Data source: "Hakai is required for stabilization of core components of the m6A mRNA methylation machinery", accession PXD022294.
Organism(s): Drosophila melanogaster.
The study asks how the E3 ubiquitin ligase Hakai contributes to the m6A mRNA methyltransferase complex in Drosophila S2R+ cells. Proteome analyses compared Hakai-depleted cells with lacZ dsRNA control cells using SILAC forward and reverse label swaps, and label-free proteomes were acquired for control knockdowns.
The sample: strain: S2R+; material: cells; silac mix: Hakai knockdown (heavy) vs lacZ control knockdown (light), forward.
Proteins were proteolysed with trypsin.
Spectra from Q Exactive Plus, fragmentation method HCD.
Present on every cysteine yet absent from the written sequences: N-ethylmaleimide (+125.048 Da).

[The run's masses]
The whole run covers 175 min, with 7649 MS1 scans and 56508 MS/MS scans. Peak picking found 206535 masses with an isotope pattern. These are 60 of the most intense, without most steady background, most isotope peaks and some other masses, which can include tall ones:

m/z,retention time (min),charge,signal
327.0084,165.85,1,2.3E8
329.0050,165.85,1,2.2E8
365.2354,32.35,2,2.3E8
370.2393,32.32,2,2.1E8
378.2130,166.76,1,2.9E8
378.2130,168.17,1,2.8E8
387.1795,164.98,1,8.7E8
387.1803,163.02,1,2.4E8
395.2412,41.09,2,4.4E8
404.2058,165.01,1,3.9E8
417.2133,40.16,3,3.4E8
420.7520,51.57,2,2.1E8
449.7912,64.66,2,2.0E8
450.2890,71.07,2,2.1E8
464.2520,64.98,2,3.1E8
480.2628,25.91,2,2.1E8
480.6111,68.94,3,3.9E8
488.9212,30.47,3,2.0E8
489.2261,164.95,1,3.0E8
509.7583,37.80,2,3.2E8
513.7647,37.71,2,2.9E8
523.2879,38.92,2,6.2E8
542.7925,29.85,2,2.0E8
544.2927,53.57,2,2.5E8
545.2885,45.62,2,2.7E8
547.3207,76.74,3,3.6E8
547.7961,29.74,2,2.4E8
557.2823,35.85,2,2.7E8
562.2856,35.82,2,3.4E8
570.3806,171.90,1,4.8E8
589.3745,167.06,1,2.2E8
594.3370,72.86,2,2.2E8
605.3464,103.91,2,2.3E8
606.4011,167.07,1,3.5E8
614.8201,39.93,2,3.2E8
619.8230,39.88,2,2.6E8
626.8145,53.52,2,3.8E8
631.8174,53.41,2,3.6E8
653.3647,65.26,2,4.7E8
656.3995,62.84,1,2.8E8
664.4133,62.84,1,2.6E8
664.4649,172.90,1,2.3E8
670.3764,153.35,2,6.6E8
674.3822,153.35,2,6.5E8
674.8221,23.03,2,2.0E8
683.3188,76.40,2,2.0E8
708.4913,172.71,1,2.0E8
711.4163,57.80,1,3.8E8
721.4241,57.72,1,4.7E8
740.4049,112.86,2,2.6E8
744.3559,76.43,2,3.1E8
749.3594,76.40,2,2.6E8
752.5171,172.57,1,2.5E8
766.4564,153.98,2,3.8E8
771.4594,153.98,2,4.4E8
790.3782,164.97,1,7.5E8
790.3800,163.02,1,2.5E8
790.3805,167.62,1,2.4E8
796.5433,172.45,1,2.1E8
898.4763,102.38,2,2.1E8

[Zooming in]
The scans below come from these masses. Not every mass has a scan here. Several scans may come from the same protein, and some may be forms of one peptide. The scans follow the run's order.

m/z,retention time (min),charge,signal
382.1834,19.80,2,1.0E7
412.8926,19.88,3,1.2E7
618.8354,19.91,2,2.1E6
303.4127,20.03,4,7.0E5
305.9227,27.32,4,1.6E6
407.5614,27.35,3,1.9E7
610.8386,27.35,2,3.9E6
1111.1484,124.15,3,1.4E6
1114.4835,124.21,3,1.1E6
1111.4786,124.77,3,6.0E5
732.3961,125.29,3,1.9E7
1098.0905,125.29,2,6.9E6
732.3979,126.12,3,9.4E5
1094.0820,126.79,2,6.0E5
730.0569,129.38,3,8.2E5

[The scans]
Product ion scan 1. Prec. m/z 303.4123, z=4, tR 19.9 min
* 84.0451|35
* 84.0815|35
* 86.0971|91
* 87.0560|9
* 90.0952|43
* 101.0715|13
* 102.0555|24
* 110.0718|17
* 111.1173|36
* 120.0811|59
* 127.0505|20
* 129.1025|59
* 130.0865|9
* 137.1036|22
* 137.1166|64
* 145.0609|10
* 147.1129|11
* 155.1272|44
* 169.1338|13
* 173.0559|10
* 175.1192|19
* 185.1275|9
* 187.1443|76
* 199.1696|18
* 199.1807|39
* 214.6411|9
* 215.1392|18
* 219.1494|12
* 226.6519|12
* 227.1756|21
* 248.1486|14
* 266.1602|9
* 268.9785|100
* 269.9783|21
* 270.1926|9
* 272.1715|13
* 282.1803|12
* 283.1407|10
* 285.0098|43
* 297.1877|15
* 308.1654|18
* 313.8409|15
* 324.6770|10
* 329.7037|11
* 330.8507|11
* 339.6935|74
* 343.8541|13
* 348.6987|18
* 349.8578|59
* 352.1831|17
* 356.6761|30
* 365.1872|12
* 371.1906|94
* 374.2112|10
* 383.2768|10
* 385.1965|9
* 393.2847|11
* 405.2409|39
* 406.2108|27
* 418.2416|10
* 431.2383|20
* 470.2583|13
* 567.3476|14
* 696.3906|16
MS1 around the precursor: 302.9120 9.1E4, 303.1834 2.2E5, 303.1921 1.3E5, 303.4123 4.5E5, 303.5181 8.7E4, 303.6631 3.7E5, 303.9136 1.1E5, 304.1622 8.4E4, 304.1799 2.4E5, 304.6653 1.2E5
Best match: VGDKVFM(ox)DKR
Reliability: almost certain
Alternatives: nothing close
From: Eukaryotic translation initiation factor 3 subunit D-1 (eIF3d1, Q9VCK0)
Marked peaks: {"371.1906": "y9+++", "129.1025": "a2", "120.0811": "F immonium", "84.0815": "K-NH3 immonium", "356.6761": "y5++", "406.2108": "y6++", "175.1192": "y1", "352.1831": "y8+++", "313.8409": "y7+++", "470.2583": "y7++", "374.2112": "y6-CH4SO++", "418.2416": "y3", "324.6770": "y5-CH4SO++", "283.1407": "y4++"}

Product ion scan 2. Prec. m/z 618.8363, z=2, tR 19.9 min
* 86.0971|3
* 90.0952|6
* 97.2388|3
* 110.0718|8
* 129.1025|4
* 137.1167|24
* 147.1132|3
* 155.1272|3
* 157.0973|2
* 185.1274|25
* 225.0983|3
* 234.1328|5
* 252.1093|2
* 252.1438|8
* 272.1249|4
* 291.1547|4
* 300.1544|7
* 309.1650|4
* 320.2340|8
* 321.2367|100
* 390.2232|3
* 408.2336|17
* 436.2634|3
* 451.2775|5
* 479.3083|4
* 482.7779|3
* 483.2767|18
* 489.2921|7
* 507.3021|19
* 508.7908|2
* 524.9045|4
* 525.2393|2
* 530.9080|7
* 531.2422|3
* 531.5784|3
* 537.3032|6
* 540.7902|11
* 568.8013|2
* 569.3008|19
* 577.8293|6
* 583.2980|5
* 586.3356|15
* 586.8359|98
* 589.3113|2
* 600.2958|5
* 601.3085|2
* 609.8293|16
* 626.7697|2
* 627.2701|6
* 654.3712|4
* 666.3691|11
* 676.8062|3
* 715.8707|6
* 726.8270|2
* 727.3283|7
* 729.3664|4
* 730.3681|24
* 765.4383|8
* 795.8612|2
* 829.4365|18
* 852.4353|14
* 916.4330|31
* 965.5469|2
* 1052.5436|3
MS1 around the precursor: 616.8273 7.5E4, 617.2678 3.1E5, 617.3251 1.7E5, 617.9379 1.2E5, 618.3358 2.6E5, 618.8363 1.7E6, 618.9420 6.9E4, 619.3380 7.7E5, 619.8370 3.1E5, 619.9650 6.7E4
Best match: VGDK(+8)VFM(ox)DK(+8)R(+10)
Reliability: almost certain
Alternatives: nothing close
From: Eukaryotic translation initiation factor 3 subunit D-1 (eIF3d1, Q9VCK0)
Marked peaks: {"321.2367": "y2", "586.8359": "p-CH4SO++", "916.4330": "b8", "185.1274": "y1", "730.3681": "y5", "569.3008": "y9++", "507.3021": "b5", "829.4365": "y6", "483.2767": "y7++", "408.2336": "b4", "609.8293": "p-H2O++", "852.4353": "b8-CH4SO", "540.7902": "y8++", "666.3691": "y5-CH4SO", "765.4383": "y6-CH4SO", "252.1438": "internal DK(+8)", "489.2921": "b5-H2O", "537.3032": "y9-CH4SO++", "583.2980": "y4", "451.2775": "y7-CH4SO++", "129.1025": "a2", "654.3712": "b6", "309.1650": "internal GDK(+8)", "479.3083": "a5", "272.1249": "b3", "390.2232": "b4-H2O", "436.2634": "y3", "1052.5436": "b9", "508.7908": "y8-CH4SO++", "965.5469": "y7", "157.0973": "b2"}

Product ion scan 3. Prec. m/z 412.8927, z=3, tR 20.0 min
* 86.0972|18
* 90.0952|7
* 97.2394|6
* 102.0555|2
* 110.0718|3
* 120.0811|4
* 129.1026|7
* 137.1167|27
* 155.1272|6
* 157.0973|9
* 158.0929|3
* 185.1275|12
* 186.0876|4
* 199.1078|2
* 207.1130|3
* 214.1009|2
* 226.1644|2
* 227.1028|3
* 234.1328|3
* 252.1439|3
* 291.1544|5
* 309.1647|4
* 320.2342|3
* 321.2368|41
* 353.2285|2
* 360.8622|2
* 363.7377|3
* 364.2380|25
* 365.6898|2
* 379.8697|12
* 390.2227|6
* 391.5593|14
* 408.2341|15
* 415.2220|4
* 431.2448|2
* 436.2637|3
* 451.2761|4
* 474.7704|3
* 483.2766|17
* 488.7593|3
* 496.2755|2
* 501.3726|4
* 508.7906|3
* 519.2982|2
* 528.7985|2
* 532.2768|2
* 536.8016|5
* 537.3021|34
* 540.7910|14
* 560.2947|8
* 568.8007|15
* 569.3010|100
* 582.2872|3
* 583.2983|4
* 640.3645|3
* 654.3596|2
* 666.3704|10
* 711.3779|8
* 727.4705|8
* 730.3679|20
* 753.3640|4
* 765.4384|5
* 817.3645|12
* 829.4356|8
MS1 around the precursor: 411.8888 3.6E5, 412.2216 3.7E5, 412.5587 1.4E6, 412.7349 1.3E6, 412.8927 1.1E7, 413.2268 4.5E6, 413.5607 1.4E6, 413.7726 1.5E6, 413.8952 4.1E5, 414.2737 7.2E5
Same neutral mass as scan 2, in a different charge state and at about the same time. The peaks in common include that scan's y2, y3, y4, y5, y6, y7++, y8++ and y9++.
Best match: VGDK(+8)VFM(ox)DK(+8)R(+10)
Reliability: almost certain
Alternatives: nothing close
From: Eukaryotic translation initiation factor 3 subunit D-1 (eIF3d1, Q9VCK0)
Marked peaks: {"569.3010": "y9++", "321.2368": "y2", "537.3021": "y9-CH4SO++", "730.3679": "y5", "483.2766": "y7++", "408.2341": "b4", "391.5593": "p-CH4SO+++", "540.7910": "y8++", "379.8697": "y9+++", "185.1275": "y1", "666.3704": "y5-CH4SO", "157.0973": "b2", "829.4356": "y6", "560.2947": "y9-H2O++", "129.1026": "a2", "390.2227": "b4-H2O", "765.4384": "y6-CH4SO", "451.2761": "y7-CH4SO++", "583.2983": "y4", "120.0811": "F immonium", "415.2220": "y6++", "309.1647": "internal GDK(+8)", "436.2637": "y3", "508.7906": "y8-CH4SO++", "252.1439": "internal DK(+8)", "532.2768": "y8-NH3++", "360.8622": "y8+++", "519.2982": "y4-CH4SO", "365.6898": "y5++"}

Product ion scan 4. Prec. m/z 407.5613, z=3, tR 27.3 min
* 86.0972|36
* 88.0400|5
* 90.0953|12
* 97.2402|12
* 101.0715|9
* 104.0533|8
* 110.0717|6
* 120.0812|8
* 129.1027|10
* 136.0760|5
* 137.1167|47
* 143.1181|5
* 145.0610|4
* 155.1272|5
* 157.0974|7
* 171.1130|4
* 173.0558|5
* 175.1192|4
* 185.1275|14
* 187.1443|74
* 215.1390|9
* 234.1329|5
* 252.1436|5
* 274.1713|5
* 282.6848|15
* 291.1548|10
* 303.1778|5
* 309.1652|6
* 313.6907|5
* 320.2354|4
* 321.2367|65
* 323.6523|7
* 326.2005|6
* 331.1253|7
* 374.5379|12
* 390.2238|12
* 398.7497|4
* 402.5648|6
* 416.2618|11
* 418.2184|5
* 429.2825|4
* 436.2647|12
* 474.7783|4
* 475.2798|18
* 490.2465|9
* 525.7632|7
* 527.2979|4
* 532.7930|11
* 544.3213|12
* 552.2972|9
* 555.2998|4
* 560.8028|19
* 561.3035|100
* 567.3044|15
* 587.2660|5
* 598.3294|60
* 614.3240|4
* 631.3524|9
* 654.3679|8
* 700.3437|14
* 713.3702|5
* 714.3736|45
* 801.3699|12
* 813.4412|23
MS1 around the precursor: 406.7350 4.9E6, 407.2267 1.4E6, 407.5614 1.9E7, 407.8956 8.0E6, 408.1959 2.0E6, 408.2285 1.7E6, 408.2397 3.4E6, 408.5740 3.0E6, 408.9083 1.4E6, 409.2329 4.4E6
Relative to scan 3, the neutral mass is about 15.99 Da lighter. Shared peaks include that scan's b2, y1, y2 and y3. Shifted by that mass, divided by the ion's charge: scan 3's y4 to 567.3044, y5 to 714.3736, y6 to 813.4412, y7++ to 475.2798, y8++ to 532.7930.
Best match: VGDK(+8)VFMDK(+8)R(+10)
Reliability: almost certain
Alternatives: nothing close
From: Eukaryotic translation initiation factor 3 subunit D-1 (eIF3d1, Q9VCK0)
Marked peaks: {"561.3035": "y9++", "321.2367": "y2", "714.3736": "y5", "813.4412": "y6", "475.2798": "y7++", "567.3044": "y4", "185.1275": "y1", "436.2647": "y3", "374.5379": "y9+++", "390.2238": "b4-H2O", "532.7930": "y8++", "129.1027": "a2", "552.2972": "y9-H2O++", "120.0812": "F immonium", "654.3679": "b6", "104.0533": "M immonium", "157.0974": "b2", "309.1652": "internal GDK(+8)", "173.0558": "internal GD", "88.0400": "D immonium", "252.1436": "internal DK(+8)", "145.0610": "internal GD-CO"}

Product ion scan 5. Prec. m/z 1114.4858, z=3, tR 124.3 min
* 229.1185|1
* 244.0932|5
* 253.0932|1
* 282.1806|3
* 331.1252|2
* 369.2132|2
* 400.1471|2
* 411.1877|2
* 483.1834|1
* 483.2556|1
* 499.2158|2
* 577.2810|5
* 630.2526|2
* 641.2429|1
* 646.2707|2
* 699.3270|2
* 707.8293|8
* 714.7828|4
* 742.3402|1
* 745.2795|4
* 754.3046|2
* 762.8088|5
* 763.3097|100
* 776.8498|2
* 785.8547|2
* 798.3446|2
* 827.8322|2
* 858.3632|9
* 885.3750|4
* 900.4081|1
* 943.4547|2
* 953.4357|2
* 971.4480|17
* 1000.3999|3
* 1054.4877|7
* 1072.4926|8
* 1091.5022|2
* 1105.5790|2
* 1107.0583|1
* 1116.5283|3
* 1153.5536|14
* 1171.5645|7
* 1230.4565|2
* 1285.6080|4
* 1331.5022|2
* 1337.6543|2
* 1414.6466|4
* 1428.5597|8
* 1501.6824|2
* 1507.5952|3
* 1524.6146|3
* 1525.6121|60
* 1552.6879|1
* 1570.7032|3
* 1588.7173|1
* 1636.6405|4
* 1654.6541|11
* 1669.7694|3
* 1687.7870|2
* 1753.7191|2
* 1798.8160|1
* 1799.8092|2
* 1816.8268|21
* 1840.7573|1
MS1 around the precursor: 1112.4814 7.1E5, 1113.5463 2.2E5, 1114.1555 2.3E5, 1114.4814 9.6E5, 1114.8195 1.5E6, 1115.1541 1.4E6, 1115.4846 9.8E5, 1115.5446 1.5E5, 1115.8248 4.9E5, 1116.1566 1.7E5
Best match: DHTEFDLLTVNESSVEPPTDDDSSCNSPR(+10)
Reliability: almost certain
Alternatives: nothing close
From: Eukaryotic translation initiation factor 3 subunit D-1 (eIF3d1, Q9VCK0)
Marked peaks: {"763.3097": "y13++", "1525.6121": "y13", "1816.8268": "b16", "971.4480": "b8", "1153.5536": "b10-H2O", "1654.6541": "y14", "858.3632": "b7", "1428.5597": "y12", "707.8293": "b12++", "1072.4926": "b9", "1054.4877": "b9-H2O", "1171.5645": "b10", "244.0932": "internal NE", "577.2810": "b10-H2O++", "714.7828": "y12++", "1414.6466": "b12", "745.2795": "b6", "885.3750": "y7", "1636.6405": "y14-H2O", "1285.6080": "b11", "282.1806": "y2", "1570.7032": "b14-H2O", "1669.7694": "b15-H2O", "1000.3999": "y8", "1507.5952": "y13-H2O", "1687.7870": "b15", "1799.8092": "b16-NH3", "630.2526": "b5", "1230.4565": "y10", "411.1877": "internal PPTD", "754.3046": "y13-H2O++", "943.4547": "a8", "369.2132": "y3", "1501.6824": "b13", "1753.7191": "y15", "331.1252": "internal NES", "827.8322": "y14++", "953.4357": "b8-H2O", "785.8547": "b14-H2O++", "798.3446": "y6", "1331.5022": "y11", "1588.7173": "b14", "641.2429": "internal PPTDDD", "900.4081": "b16-NH3++", "253.0932": "b2", "483.1834": "b4", "229.1185": "internal DL", "1840.7573": "y16", "742.3402": "b13-H2O++", "483.2556": "y4", "1798.8160": "b16-H2O"}

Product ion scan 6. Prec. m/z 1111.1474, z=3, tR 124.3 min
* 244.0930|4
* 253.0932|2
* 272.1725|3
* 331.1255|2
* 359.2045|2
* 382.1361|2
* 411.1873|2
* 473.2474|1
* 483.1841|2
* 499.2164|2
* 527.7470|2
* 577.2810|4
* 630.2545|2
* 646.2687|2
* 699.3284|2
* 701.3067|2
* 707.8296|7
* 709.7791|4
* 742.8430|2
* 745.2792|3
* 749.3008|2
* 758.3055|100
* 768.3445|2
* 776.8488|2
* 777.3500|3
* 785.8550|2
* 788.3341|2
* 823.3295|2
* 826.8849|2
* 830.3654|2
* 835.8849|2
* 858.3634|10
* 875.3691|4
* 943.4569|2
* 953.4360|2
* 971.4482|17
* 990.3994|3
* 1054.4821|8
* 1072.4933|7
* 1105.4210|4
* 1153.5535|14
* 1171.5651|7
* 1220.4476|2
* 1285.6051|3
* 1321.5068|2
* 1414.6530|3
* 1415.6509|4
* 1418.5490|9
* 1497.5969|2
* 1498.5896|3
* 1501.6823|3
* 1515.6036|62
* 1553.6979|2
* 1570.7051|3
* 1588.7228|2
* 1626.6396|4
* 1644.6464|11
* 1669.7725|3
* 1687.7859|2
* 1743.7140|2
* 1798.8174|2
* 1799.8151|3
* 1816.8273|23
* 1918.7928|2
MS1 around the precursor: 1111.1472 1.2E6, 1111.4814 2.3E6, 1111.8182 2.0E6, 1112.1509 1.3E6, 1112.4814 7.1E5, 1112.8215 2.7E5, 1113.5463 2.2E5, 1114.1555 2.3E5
Relative to scan 5, the neutral mass is about 10.02 Da lighter. Shared peaks include that scan's b10, b11, b12, b12++, b13, b14, b15 and b16. Shifted by that mass: that scan's y2 to 272.1725, y3 to 359.2045, y4 to 473.2474, y6 to 788.3341, y7 to 875.3691.
Best match: DHTEFDLLTVNESSVEPPTDDDSSCNSPR
Reliability: almost certain
Alternatives: nothing close
From: Eukaryotic translation initiation factor 3 subunit D-1 (eIF3d1, Q9VCK0)
Marked peaks: {"758.3055": "y13++", "1515.6036": "y13", "1816.8273": "b16", "971.4482": "b8", "1153.5535": "b10-H2O", "1644.6464": "y14", "858.3634": "b7", "1418.5490": "y12", "1054.4821": "b9-H2O", "707.8296": "b12++", "1171.5651": "b10", "1072.4933": "b9", "244.0930": "internal NE", "1105.4210": "y9", "709.7791": "y12++", "577.2810": "b10-H2O++", "1626.6396": "y14-H2O", "875.3691": "y7", "1415.6509": "b12 13C", "745.2792": "b6", "1570.7051": "b14-H2O", "1799.8151": "b16-NH3", "1414.6530": "b12", "1285.6051": "b11", "1498.5896": "y13-NH3", "1669.7725": "b15-H2O", "1501.6823": "b13", "990.3994": "y8", "272.1725": "y2", "1497.5969": "y13-H2O", "1588.7228": "b14", "785.8550": "b14-H2O++", "1687.7859": "b15", "701.3067": "y5", "835.8849": "b15-NH3++", "1220.4476": "y10", "630.2545": "b5", "830.3654": "a7", "411.1873": "internal PPTD", "788.3341": "y6", "1798.8174": "b16-H2O", "359.2045": "y3", "331.1255": "internal NES", "749.3008": "y13-H2O++", "483.1841": "b4", "1321.5068": "y11", "943.4569": "a8", "253.0932": "b2", "527.7470": "b9-H2O++", "953.4360": "b8-H2O", "1743.7140": "y15", "473.2474": "y4"}

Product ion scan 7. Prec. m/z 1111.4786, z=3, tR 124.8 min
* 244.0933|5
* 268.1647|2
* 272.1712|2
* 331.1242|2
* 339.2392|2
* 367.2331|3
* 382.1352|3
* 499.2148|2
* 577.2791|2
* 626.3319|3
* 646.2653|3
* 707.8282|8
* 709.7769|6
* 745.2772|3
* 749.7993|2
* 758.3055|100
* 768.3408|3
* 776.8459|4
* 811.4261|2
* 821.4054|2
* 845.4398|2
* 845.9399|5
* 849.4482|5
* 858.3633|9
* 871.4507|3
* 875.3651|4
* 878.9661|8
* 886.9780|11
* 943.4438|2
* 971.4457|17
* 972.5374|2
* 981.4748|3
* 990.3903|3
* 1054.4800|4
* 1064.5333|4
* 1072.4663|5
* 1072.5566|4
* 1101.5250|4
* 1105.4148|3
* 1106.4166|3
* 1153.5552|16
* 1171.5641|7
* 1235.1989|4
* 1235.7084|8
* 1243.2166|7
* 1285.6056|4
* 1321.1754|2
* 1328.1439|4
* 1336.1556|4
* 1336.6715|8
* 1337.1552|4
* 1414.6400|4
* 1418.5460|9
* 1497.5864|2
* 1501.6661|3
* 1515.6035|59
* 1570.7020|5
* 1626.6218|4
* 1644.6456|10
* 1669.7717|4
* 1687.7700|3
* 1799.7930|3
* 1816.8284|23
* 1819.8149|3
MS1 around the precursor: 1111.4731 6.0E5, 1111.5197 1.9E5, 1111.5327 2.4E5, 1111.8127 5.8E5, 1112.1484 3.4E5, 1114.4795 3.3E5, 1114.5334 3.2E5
Best match: DHTEFDLLTVNESSVEPPTDDDSSCNSPR with an M+1 precursor
Reliability: almost certain
Alternatives: nothing close
From: Eukaryotic translation initiation factor 3 subunit D-1 (eIF3d1, Q9VCK0)
Marked peaks: {"758.3055": "y13++", "1515.6035": "y13", "1816.8284": "b16", "971.4457": "b8", "1153.5552": "b10-H2O", "1644.6456": "y14", "858.3633": "b7", "1418.5460": "y12", "707.8282": "b12++", "1171.5641": "b10", "709.7769": "y12++", "1570.7020": "b14-H2O", "244.0933": "internal NE", "1414.6400": "b12", "1054.4800": "b9-H2O", "1669.7717": "b15-H2O", "875.3651": "y7", "1285.6056": "b11", "1626.6218": "y14-H2O", "1799.7930": "b16-NH3", "745.2772": "b6", "990.3903": "y8", "1106.4166": "y9 13C", "1105.4148": "y9", "1687.7700": "b15", "1501.6661": "b13", "1497.5864": "y13-H2O", "749.7993": "y13-NH3++", "331.1242": "internal NES", "577.2791": "b10-H2O++", "272.1712": "y2", "943.4438": "a8"}

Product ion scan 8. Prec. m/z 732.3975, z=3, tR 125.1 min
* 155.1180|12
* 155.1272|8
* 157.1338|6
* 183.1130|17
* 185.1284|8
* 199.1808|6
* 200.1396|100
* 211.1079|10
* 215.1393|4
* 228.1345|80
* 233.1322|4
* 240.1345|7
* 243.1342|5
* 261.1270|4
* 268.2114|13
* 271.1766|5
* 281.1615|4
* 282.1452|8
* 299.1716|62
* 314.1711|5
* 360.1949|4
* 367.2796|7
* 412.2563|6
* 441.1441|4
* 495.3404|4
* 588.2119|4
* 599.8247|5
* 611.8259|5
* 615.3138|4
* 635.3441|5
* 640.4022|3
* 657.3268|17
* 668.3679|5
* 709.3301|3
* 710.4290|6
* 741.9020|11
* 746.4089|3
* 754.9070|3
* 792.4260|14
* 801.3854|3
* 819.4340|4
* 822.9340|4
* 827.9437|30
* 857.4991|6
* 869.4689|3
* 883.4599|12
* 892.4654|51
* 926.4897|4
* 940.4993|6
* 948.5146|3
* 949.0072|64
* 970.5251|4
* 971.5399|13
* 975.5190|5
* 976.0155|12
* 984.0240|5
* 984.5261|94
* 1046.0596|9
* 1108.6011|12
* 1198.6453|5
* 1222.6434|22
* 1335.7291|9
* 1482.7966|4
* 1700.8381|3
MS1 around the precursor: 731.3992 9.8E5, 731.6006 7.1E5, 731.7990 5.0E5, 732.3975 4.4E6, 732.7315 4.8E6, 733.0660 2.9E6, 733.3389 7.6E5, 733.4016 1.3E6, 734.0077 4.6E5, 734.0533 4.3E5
Best match: NLAIEATFINHNFSQQVLK(+8)
Reliability: almost certain
Alternatives: nothing close
From: Eukaryotic translation initiation factor 3 subunit D-1 (eIF3d1, Q9VCK0)
Marked peaks: {"200.1396": "a2", "984.5261": "y17++", "228.1345": "b2", "949.0072": "y16++", "299.1716": "b3", "892.4654": "y15++", "827.9437": "y14++", "1222.6434": "y10", "792.4260": "y13++", "268.2114": "y2", "971.5399": "y8", "883.4599": "y15-H2O++", "1108.6011": "y9", "976.0155": "y17-NH3++", "741.9020": "y12++", "211.1079": "b2-NH3", "1335.7291": "y11", "282.1452": "b3-NH3", "185.1284": "internal LA", "155.1272": "y1", "367.2796": "y3", "940.4993": "y16-NH3++", "157.1338": "internal LA-CO", "857.4991": "y7", "710.4290": "y6", "412.2563": "b4", "975.5190": "y17-H2O++", "271.1766": "a3", "611.8259": "y10++", "314.1711": "internal AIE", "668.3679": "y11++", "243.1342": "internal IE", "215.1393": "internal IE-CO", "819.4340": "y14-NH3++", "1482.7966": "y12", "495.3404": "y4", "281.1615": "b3-H2O", "1700.8381": "b15"}

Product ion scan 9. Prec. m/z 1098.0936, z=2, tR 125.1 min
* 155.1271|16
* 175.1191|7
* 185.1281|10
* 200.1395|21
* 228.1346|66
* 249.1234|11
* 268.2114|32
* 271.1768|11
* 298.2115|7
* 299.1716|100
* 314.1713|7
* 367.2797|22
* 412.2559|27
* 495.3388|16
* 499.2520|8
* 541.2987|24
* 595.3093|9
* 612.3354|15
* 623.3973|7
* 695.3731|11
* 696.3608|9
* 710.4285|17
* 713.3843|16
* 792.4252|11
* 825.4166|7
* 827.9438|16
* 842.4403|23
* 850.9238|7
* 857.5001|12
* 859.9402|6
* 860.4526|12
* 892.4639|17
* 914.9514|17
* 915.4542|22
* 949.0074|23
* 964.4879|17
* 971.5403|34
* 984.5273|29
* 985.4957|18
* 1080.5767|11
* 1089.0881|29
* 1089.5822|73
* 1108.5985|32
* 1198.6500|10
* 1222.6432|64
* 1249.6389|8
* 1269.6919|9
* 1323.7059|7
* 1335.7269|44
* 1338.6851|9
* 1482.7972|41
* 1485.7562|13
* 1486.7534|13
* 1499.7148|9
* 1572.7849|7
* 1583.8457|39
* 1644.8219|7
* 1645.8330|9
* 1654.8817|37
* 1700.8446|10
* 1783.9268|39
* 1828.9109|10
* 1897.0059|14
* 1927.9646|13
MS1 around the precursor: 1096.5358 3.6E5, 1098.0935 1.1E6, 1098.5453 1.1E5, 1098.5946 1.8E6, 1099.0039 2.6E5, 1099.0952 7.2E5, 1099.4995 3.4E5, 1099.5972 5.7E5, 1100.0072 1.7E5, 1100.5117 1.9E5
Same neutral mass as scan 8, at another charge and at about the same time. Shared peaks include that scan's y10, y11, y12, y13++, y14++, y15++, y16++ and y17++.
Best match: NLAIEATFINHNFSQQVLK(+8)
Reliability: almost certain
Alternatives: nothing close
From: Eukaryotic translation initiation factor 3 subunit D-1 (eIF3d1, Q9VCK0)
Marked peaks: {"299.1716": "b3", "1089.5822": "p-NH3++", "228.1346": "b2", "1222.6432": "y10", "1335.7269": "y11", "1482.7972": "y12", "1783.9268": "y15", "1583.8457": "y13", "1654.8817": "y14", "971.5403": "y8", "268.2114": "y2", "1108.5985": "y9", "1089.0881": "p-H2O++", "984.5273": "y17++", "412.2559": "b4", "541.2987": "b5", "842.4403": "b8-H2O", "949.0074": "y16++", "367.2797": "y3", "915.4542": "b16++ 13C", "200.1395": "a2", "914.9514": "b16++", "892.4639": "y15++", "710.4285": "y6", "964.4879": "b17++", "155.1271": "y1", "713.3843": "b7", "827.9438": "y14++", "495.3388": "y4", "612.3354": "b6", "1897.0059": "y16", "1927.9646": "b17", "1486.7534": "b13 13C", "1485.7562": "b13", "860.4526": "b8", "857.5001": "y7", "271.1768": "a3", "792.4252": "y13++", "249.1234": "internal TF", "695.3731": "b7-H2O", "185.1281": "internal LA", "1828.9109": "b16", "1700.8446": "b15", "595.3093": "b6-NH3", "696.3608": "b7-NH3", "1338.6851": "b12", "298.2115": "internal LAI", "314.1713": "internal AIE", "1572.7849": "b14", "623.3973": "y5", "850.9238": "b15++"}

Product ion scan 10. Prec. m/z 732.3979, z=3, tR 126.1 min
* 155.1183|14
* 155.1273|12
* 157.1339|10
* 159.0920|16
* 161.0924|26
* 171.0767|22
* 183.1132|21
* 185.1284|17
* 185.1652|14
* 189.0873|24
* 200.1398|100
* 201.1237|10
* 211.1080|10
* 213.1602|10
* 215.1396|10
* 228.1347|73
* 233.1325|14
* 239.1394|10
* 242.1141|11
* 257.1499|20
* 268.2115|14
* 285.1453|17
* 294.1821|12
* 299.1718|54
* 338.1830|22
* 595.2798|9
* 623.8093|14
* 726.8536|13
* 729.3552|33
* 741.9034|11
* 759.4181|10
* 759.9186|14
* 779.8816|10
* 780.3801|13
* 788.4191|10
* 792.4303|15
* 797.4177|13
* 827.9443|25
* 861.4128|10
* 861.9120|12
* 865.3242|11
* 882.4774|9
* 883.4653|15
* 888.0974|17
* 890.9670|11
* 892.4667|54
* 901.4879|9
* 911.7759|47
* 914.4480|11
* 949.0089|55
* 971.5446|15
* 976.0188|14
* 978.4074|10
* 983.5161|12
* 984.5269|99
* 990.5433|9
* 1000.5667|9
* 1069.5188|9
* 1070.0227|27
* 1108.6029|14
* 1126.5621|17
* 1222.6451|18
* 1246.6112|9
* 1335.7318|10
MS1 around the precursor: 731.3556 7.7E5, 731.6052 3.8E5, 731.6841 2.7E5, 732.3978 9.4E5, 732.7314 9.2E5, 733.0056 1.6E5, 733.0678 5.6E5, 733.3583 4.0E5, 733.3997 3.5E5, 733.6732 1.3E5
The same neutral mass as scan 9, in a different charge state. The peaks in common include that scan's y9, y10, y11, y13++, y14++, y15++, y16++ and y17++.
Best match: NLAIEATFINHNFSQQVLK(+8)
Reliability: almost certain
Alternatives: nothing close
From: Eukaryotic translation initiation factor 3 subunit D-1 (eIF3d1, Q9VCK0)
Marked peaks: {"200.1398": "a2", "984.5269": "y17++", "228.1347": "b2", "949.0089": "y16++", "892.4667": "y15++", "299.1718": "b3", "827.9443": "y14++", "1222.6451": "y10", "185.1284": "internal LA", "792.4303": "y13++", "971.5446": "y8", "883.4653": "y15-H2O++", "185.1652": "internal VL-CO", "976.0188": "y17-NH3++", "1108.6029": "y9", "268.2115": "y2", "155.1273": "y1", "741.9034": "y12++", "211.1080": "b2-NH3", "157.1339": "internal LA-CO", "1335.7318": "y11", "213.1602": "internal VL"}

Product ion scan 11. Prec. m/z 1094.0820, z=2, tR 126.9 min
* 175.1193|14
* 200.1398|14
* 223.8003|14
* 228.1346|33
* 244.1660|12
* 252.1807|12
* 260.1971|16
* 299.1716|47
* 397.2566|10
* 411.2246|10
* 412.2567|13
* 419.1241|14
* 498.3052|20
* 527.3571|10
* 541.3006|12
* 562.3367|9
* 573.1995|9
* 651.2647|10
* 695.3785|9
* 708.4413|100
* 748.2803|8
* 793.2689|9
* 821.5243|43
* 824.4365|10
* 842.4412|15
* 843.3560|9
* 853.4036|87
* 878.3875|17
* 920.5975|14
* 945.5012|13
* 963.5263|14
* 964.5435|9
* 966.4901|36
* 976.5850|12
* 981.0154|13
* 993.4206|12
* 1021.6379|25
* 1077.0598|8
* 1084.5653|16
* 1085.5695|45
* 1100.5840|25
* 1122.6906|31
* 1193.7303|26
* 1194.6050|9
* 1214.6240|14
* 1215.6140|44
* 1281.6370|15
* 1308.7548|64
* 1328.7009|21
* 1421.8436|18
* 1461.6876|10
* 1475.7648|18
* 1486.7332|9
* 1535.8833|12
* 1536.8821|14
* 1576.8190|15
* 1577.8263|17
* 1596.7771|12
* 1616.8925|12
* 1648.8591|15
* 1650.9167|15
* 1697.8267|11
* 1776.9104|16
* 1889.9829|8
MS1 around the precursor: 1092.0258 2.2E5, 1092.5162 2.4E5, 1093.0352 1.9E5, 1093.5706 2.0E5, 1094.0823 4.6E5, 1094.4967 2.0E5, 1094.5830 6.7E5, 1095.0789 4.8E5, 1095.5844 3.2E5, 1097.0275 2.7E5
Compared with scan 8, the neutral mass is about 8.02 Da lighter. The peaks in common include scan 8's b2, b3 and b4. Moved by the same mass: scan 8's y2 to 260.1971, y8 to 963.5263, y9 to 1100.5840, y10 to 1214.6240.
Best match: NLAIEATFINHNFSQQVLK
Reliability: highly likely
Alternatives: nothing close
From: Eukaryotic translation initiation factor 3 subunit D-1 (eIF3d1, Q9VCK0)
Marked peaks: {"299.1716": "b3", "1085.5695": "p-NH3++", "228.1346": "b2", "1100.5840": "y9", "260.1971": "y2", "842.4412": "b8-H2O", "1214.6240": "y10", "963.5263": "y8", "200.1398": "a2", "412.2567": "b4", "541.3006": "b5", "695.3785": "b7-H2O"}
Likely interfering peptide: ATTDFDNLDATTVLPITHIK (2+), giving y3 397.2566, y4 498.3052, b6 651.2647, y6 708.4413, y7 821.5243, b8 878.3875, y8 920.5975, b9 993.4206, y9 1021.6379, y10 1122.6906, y11 1193.7303, y12 1308.7548, y13 1421.8436, y14 1535.8833, y15 1650.9167

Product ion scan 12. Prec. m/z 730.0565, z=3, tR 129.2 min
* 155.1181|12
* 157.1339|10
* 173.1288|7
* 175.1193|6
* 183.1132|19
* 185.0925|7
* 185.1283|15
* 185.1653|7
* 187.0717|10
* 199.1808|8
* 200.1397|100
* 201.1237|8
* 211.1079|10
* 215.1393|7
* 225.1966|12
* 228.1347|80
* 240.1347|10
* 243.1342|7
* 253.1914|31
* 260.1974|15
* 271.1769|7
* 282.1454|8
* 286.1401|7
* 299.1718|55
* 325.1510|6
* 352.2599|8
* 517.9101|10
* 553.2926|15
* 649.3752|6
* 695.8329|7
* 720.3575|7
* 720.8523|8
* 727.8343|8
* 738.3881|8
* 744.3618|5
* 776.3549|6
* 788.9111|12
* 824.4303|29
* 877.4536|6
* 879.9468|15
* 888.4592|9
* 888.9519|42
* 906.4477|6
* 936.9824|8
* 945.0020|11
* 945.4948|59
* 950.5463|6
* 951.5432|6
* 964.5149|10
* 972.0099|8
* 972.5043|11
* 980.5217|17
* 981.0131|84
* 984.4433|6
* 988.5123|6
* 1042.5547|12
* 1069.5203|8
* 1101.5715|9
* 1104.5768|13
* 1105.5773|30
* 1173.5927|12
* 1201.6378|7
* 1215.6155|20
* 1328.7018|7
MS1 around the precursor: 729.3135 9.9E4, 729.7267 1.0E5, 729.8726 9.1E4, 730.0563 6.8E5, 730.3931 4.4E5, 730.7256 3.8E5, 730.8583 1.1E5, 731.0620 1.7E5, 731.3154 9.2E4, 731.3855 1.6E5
Best match: NLAIEATFINHNFSQ(deam)QVLK
Reliability: less likely
Alternatives: NLAIEATFINHNFSQQ(deam)VLK, less likely; NLAIEATFINHN(deam)FSQQVLK, less likely
Localization is not certain.
From: Eukaryotic translation initiation factor 3 subunit D-1 (eIF3d1, Q9VCK0)
Marked peaks under the best match: {"200.1397": "a2", "981.0131": "y17++", "228.1347": "b2", "945.4948": "y16++", "299.1718": "b3", "888.9519": "y15++", "824.4303": "y14++", "1215.6155": "y10", "879.9468": "y15-H2O++", "185.1283": "internal LA", "260.1974": "y2", "788.9111": "y13++", "972.5043": "y17-NH3++", "157.1339": "internal LA-CO", "211.1079": "b2-NH3", "964.5149": "y8", "1101.5715": "y9", "936.9824": "y16-NH3++", "972.0099": "y17-H2O++", "282.1454": "b3-NH3", "738.3881": "y12++", "1328.7018": "y11", "215.1393": "internal IE-CO", "243.1342": "internal IE", "271.1769": "a3", "906.4477": "b16-H2O++"}

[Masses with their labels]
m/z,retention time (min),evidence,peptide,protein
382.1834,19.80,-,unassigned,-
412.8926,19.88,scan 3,VGDK(+8)VFM(ox)DK(+8)R(+10),eIF3d1
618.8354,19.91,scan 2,VGDK(+8)VFM(ox)DK(+8)R(+10),eIF3d1
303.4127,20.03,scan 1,VGDKVFM(ox)DKR,eIF3d1
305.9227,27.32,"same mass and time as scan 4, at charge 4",VGDK(+8)VFMDK(+8)R(+10),eIF3d1
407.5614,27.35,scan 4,VGDK(+8)VFMDK(+8)R(+10),eIF3d1
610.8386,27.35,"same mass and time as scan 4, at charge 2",VGDK(+8)VFMDK(+8)R(+10),eIF3d1
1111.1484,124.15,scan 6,DHTEFDLLTVNESSVEPPTDDDSSCNSPR,eIF3d1
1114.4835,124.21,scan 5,DHTEFDLLTVNESSVEPPTDDDSSCNSPR(+10),eIF3d1
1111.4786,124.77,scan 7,DHTEFDLLTVNESSVEPPTDDDSSCNSPR with an M+1 precursor,eIF3d1
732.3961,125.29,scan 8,NLAIEATFINHNFSQQVLK(+8),eIF3d1
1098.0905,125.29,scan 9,NLAIEATFINHNFSQQVLK(+8),eIF3d1
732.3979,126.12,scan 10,NLAIEATFINHNFSQQVLK(+8),eIF3d1
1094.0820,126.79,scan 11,NLAIEATFINHNFSQQVLK,eIF3d1
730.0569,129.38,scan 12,NLAIEATFINHNFSQ(deam)QVLK (site uncertain),eIF3d1

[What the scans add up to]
- Scans 1, 2, 3, 4, 5, 6, 7, 8, 9, 10, 11 and 12: 3 peptides of Eukaryotic translation initiation factor 3 subunit D-1 (eIF3d1, Q9VCK0). These scans cover residues 278-335 of its 560 residues.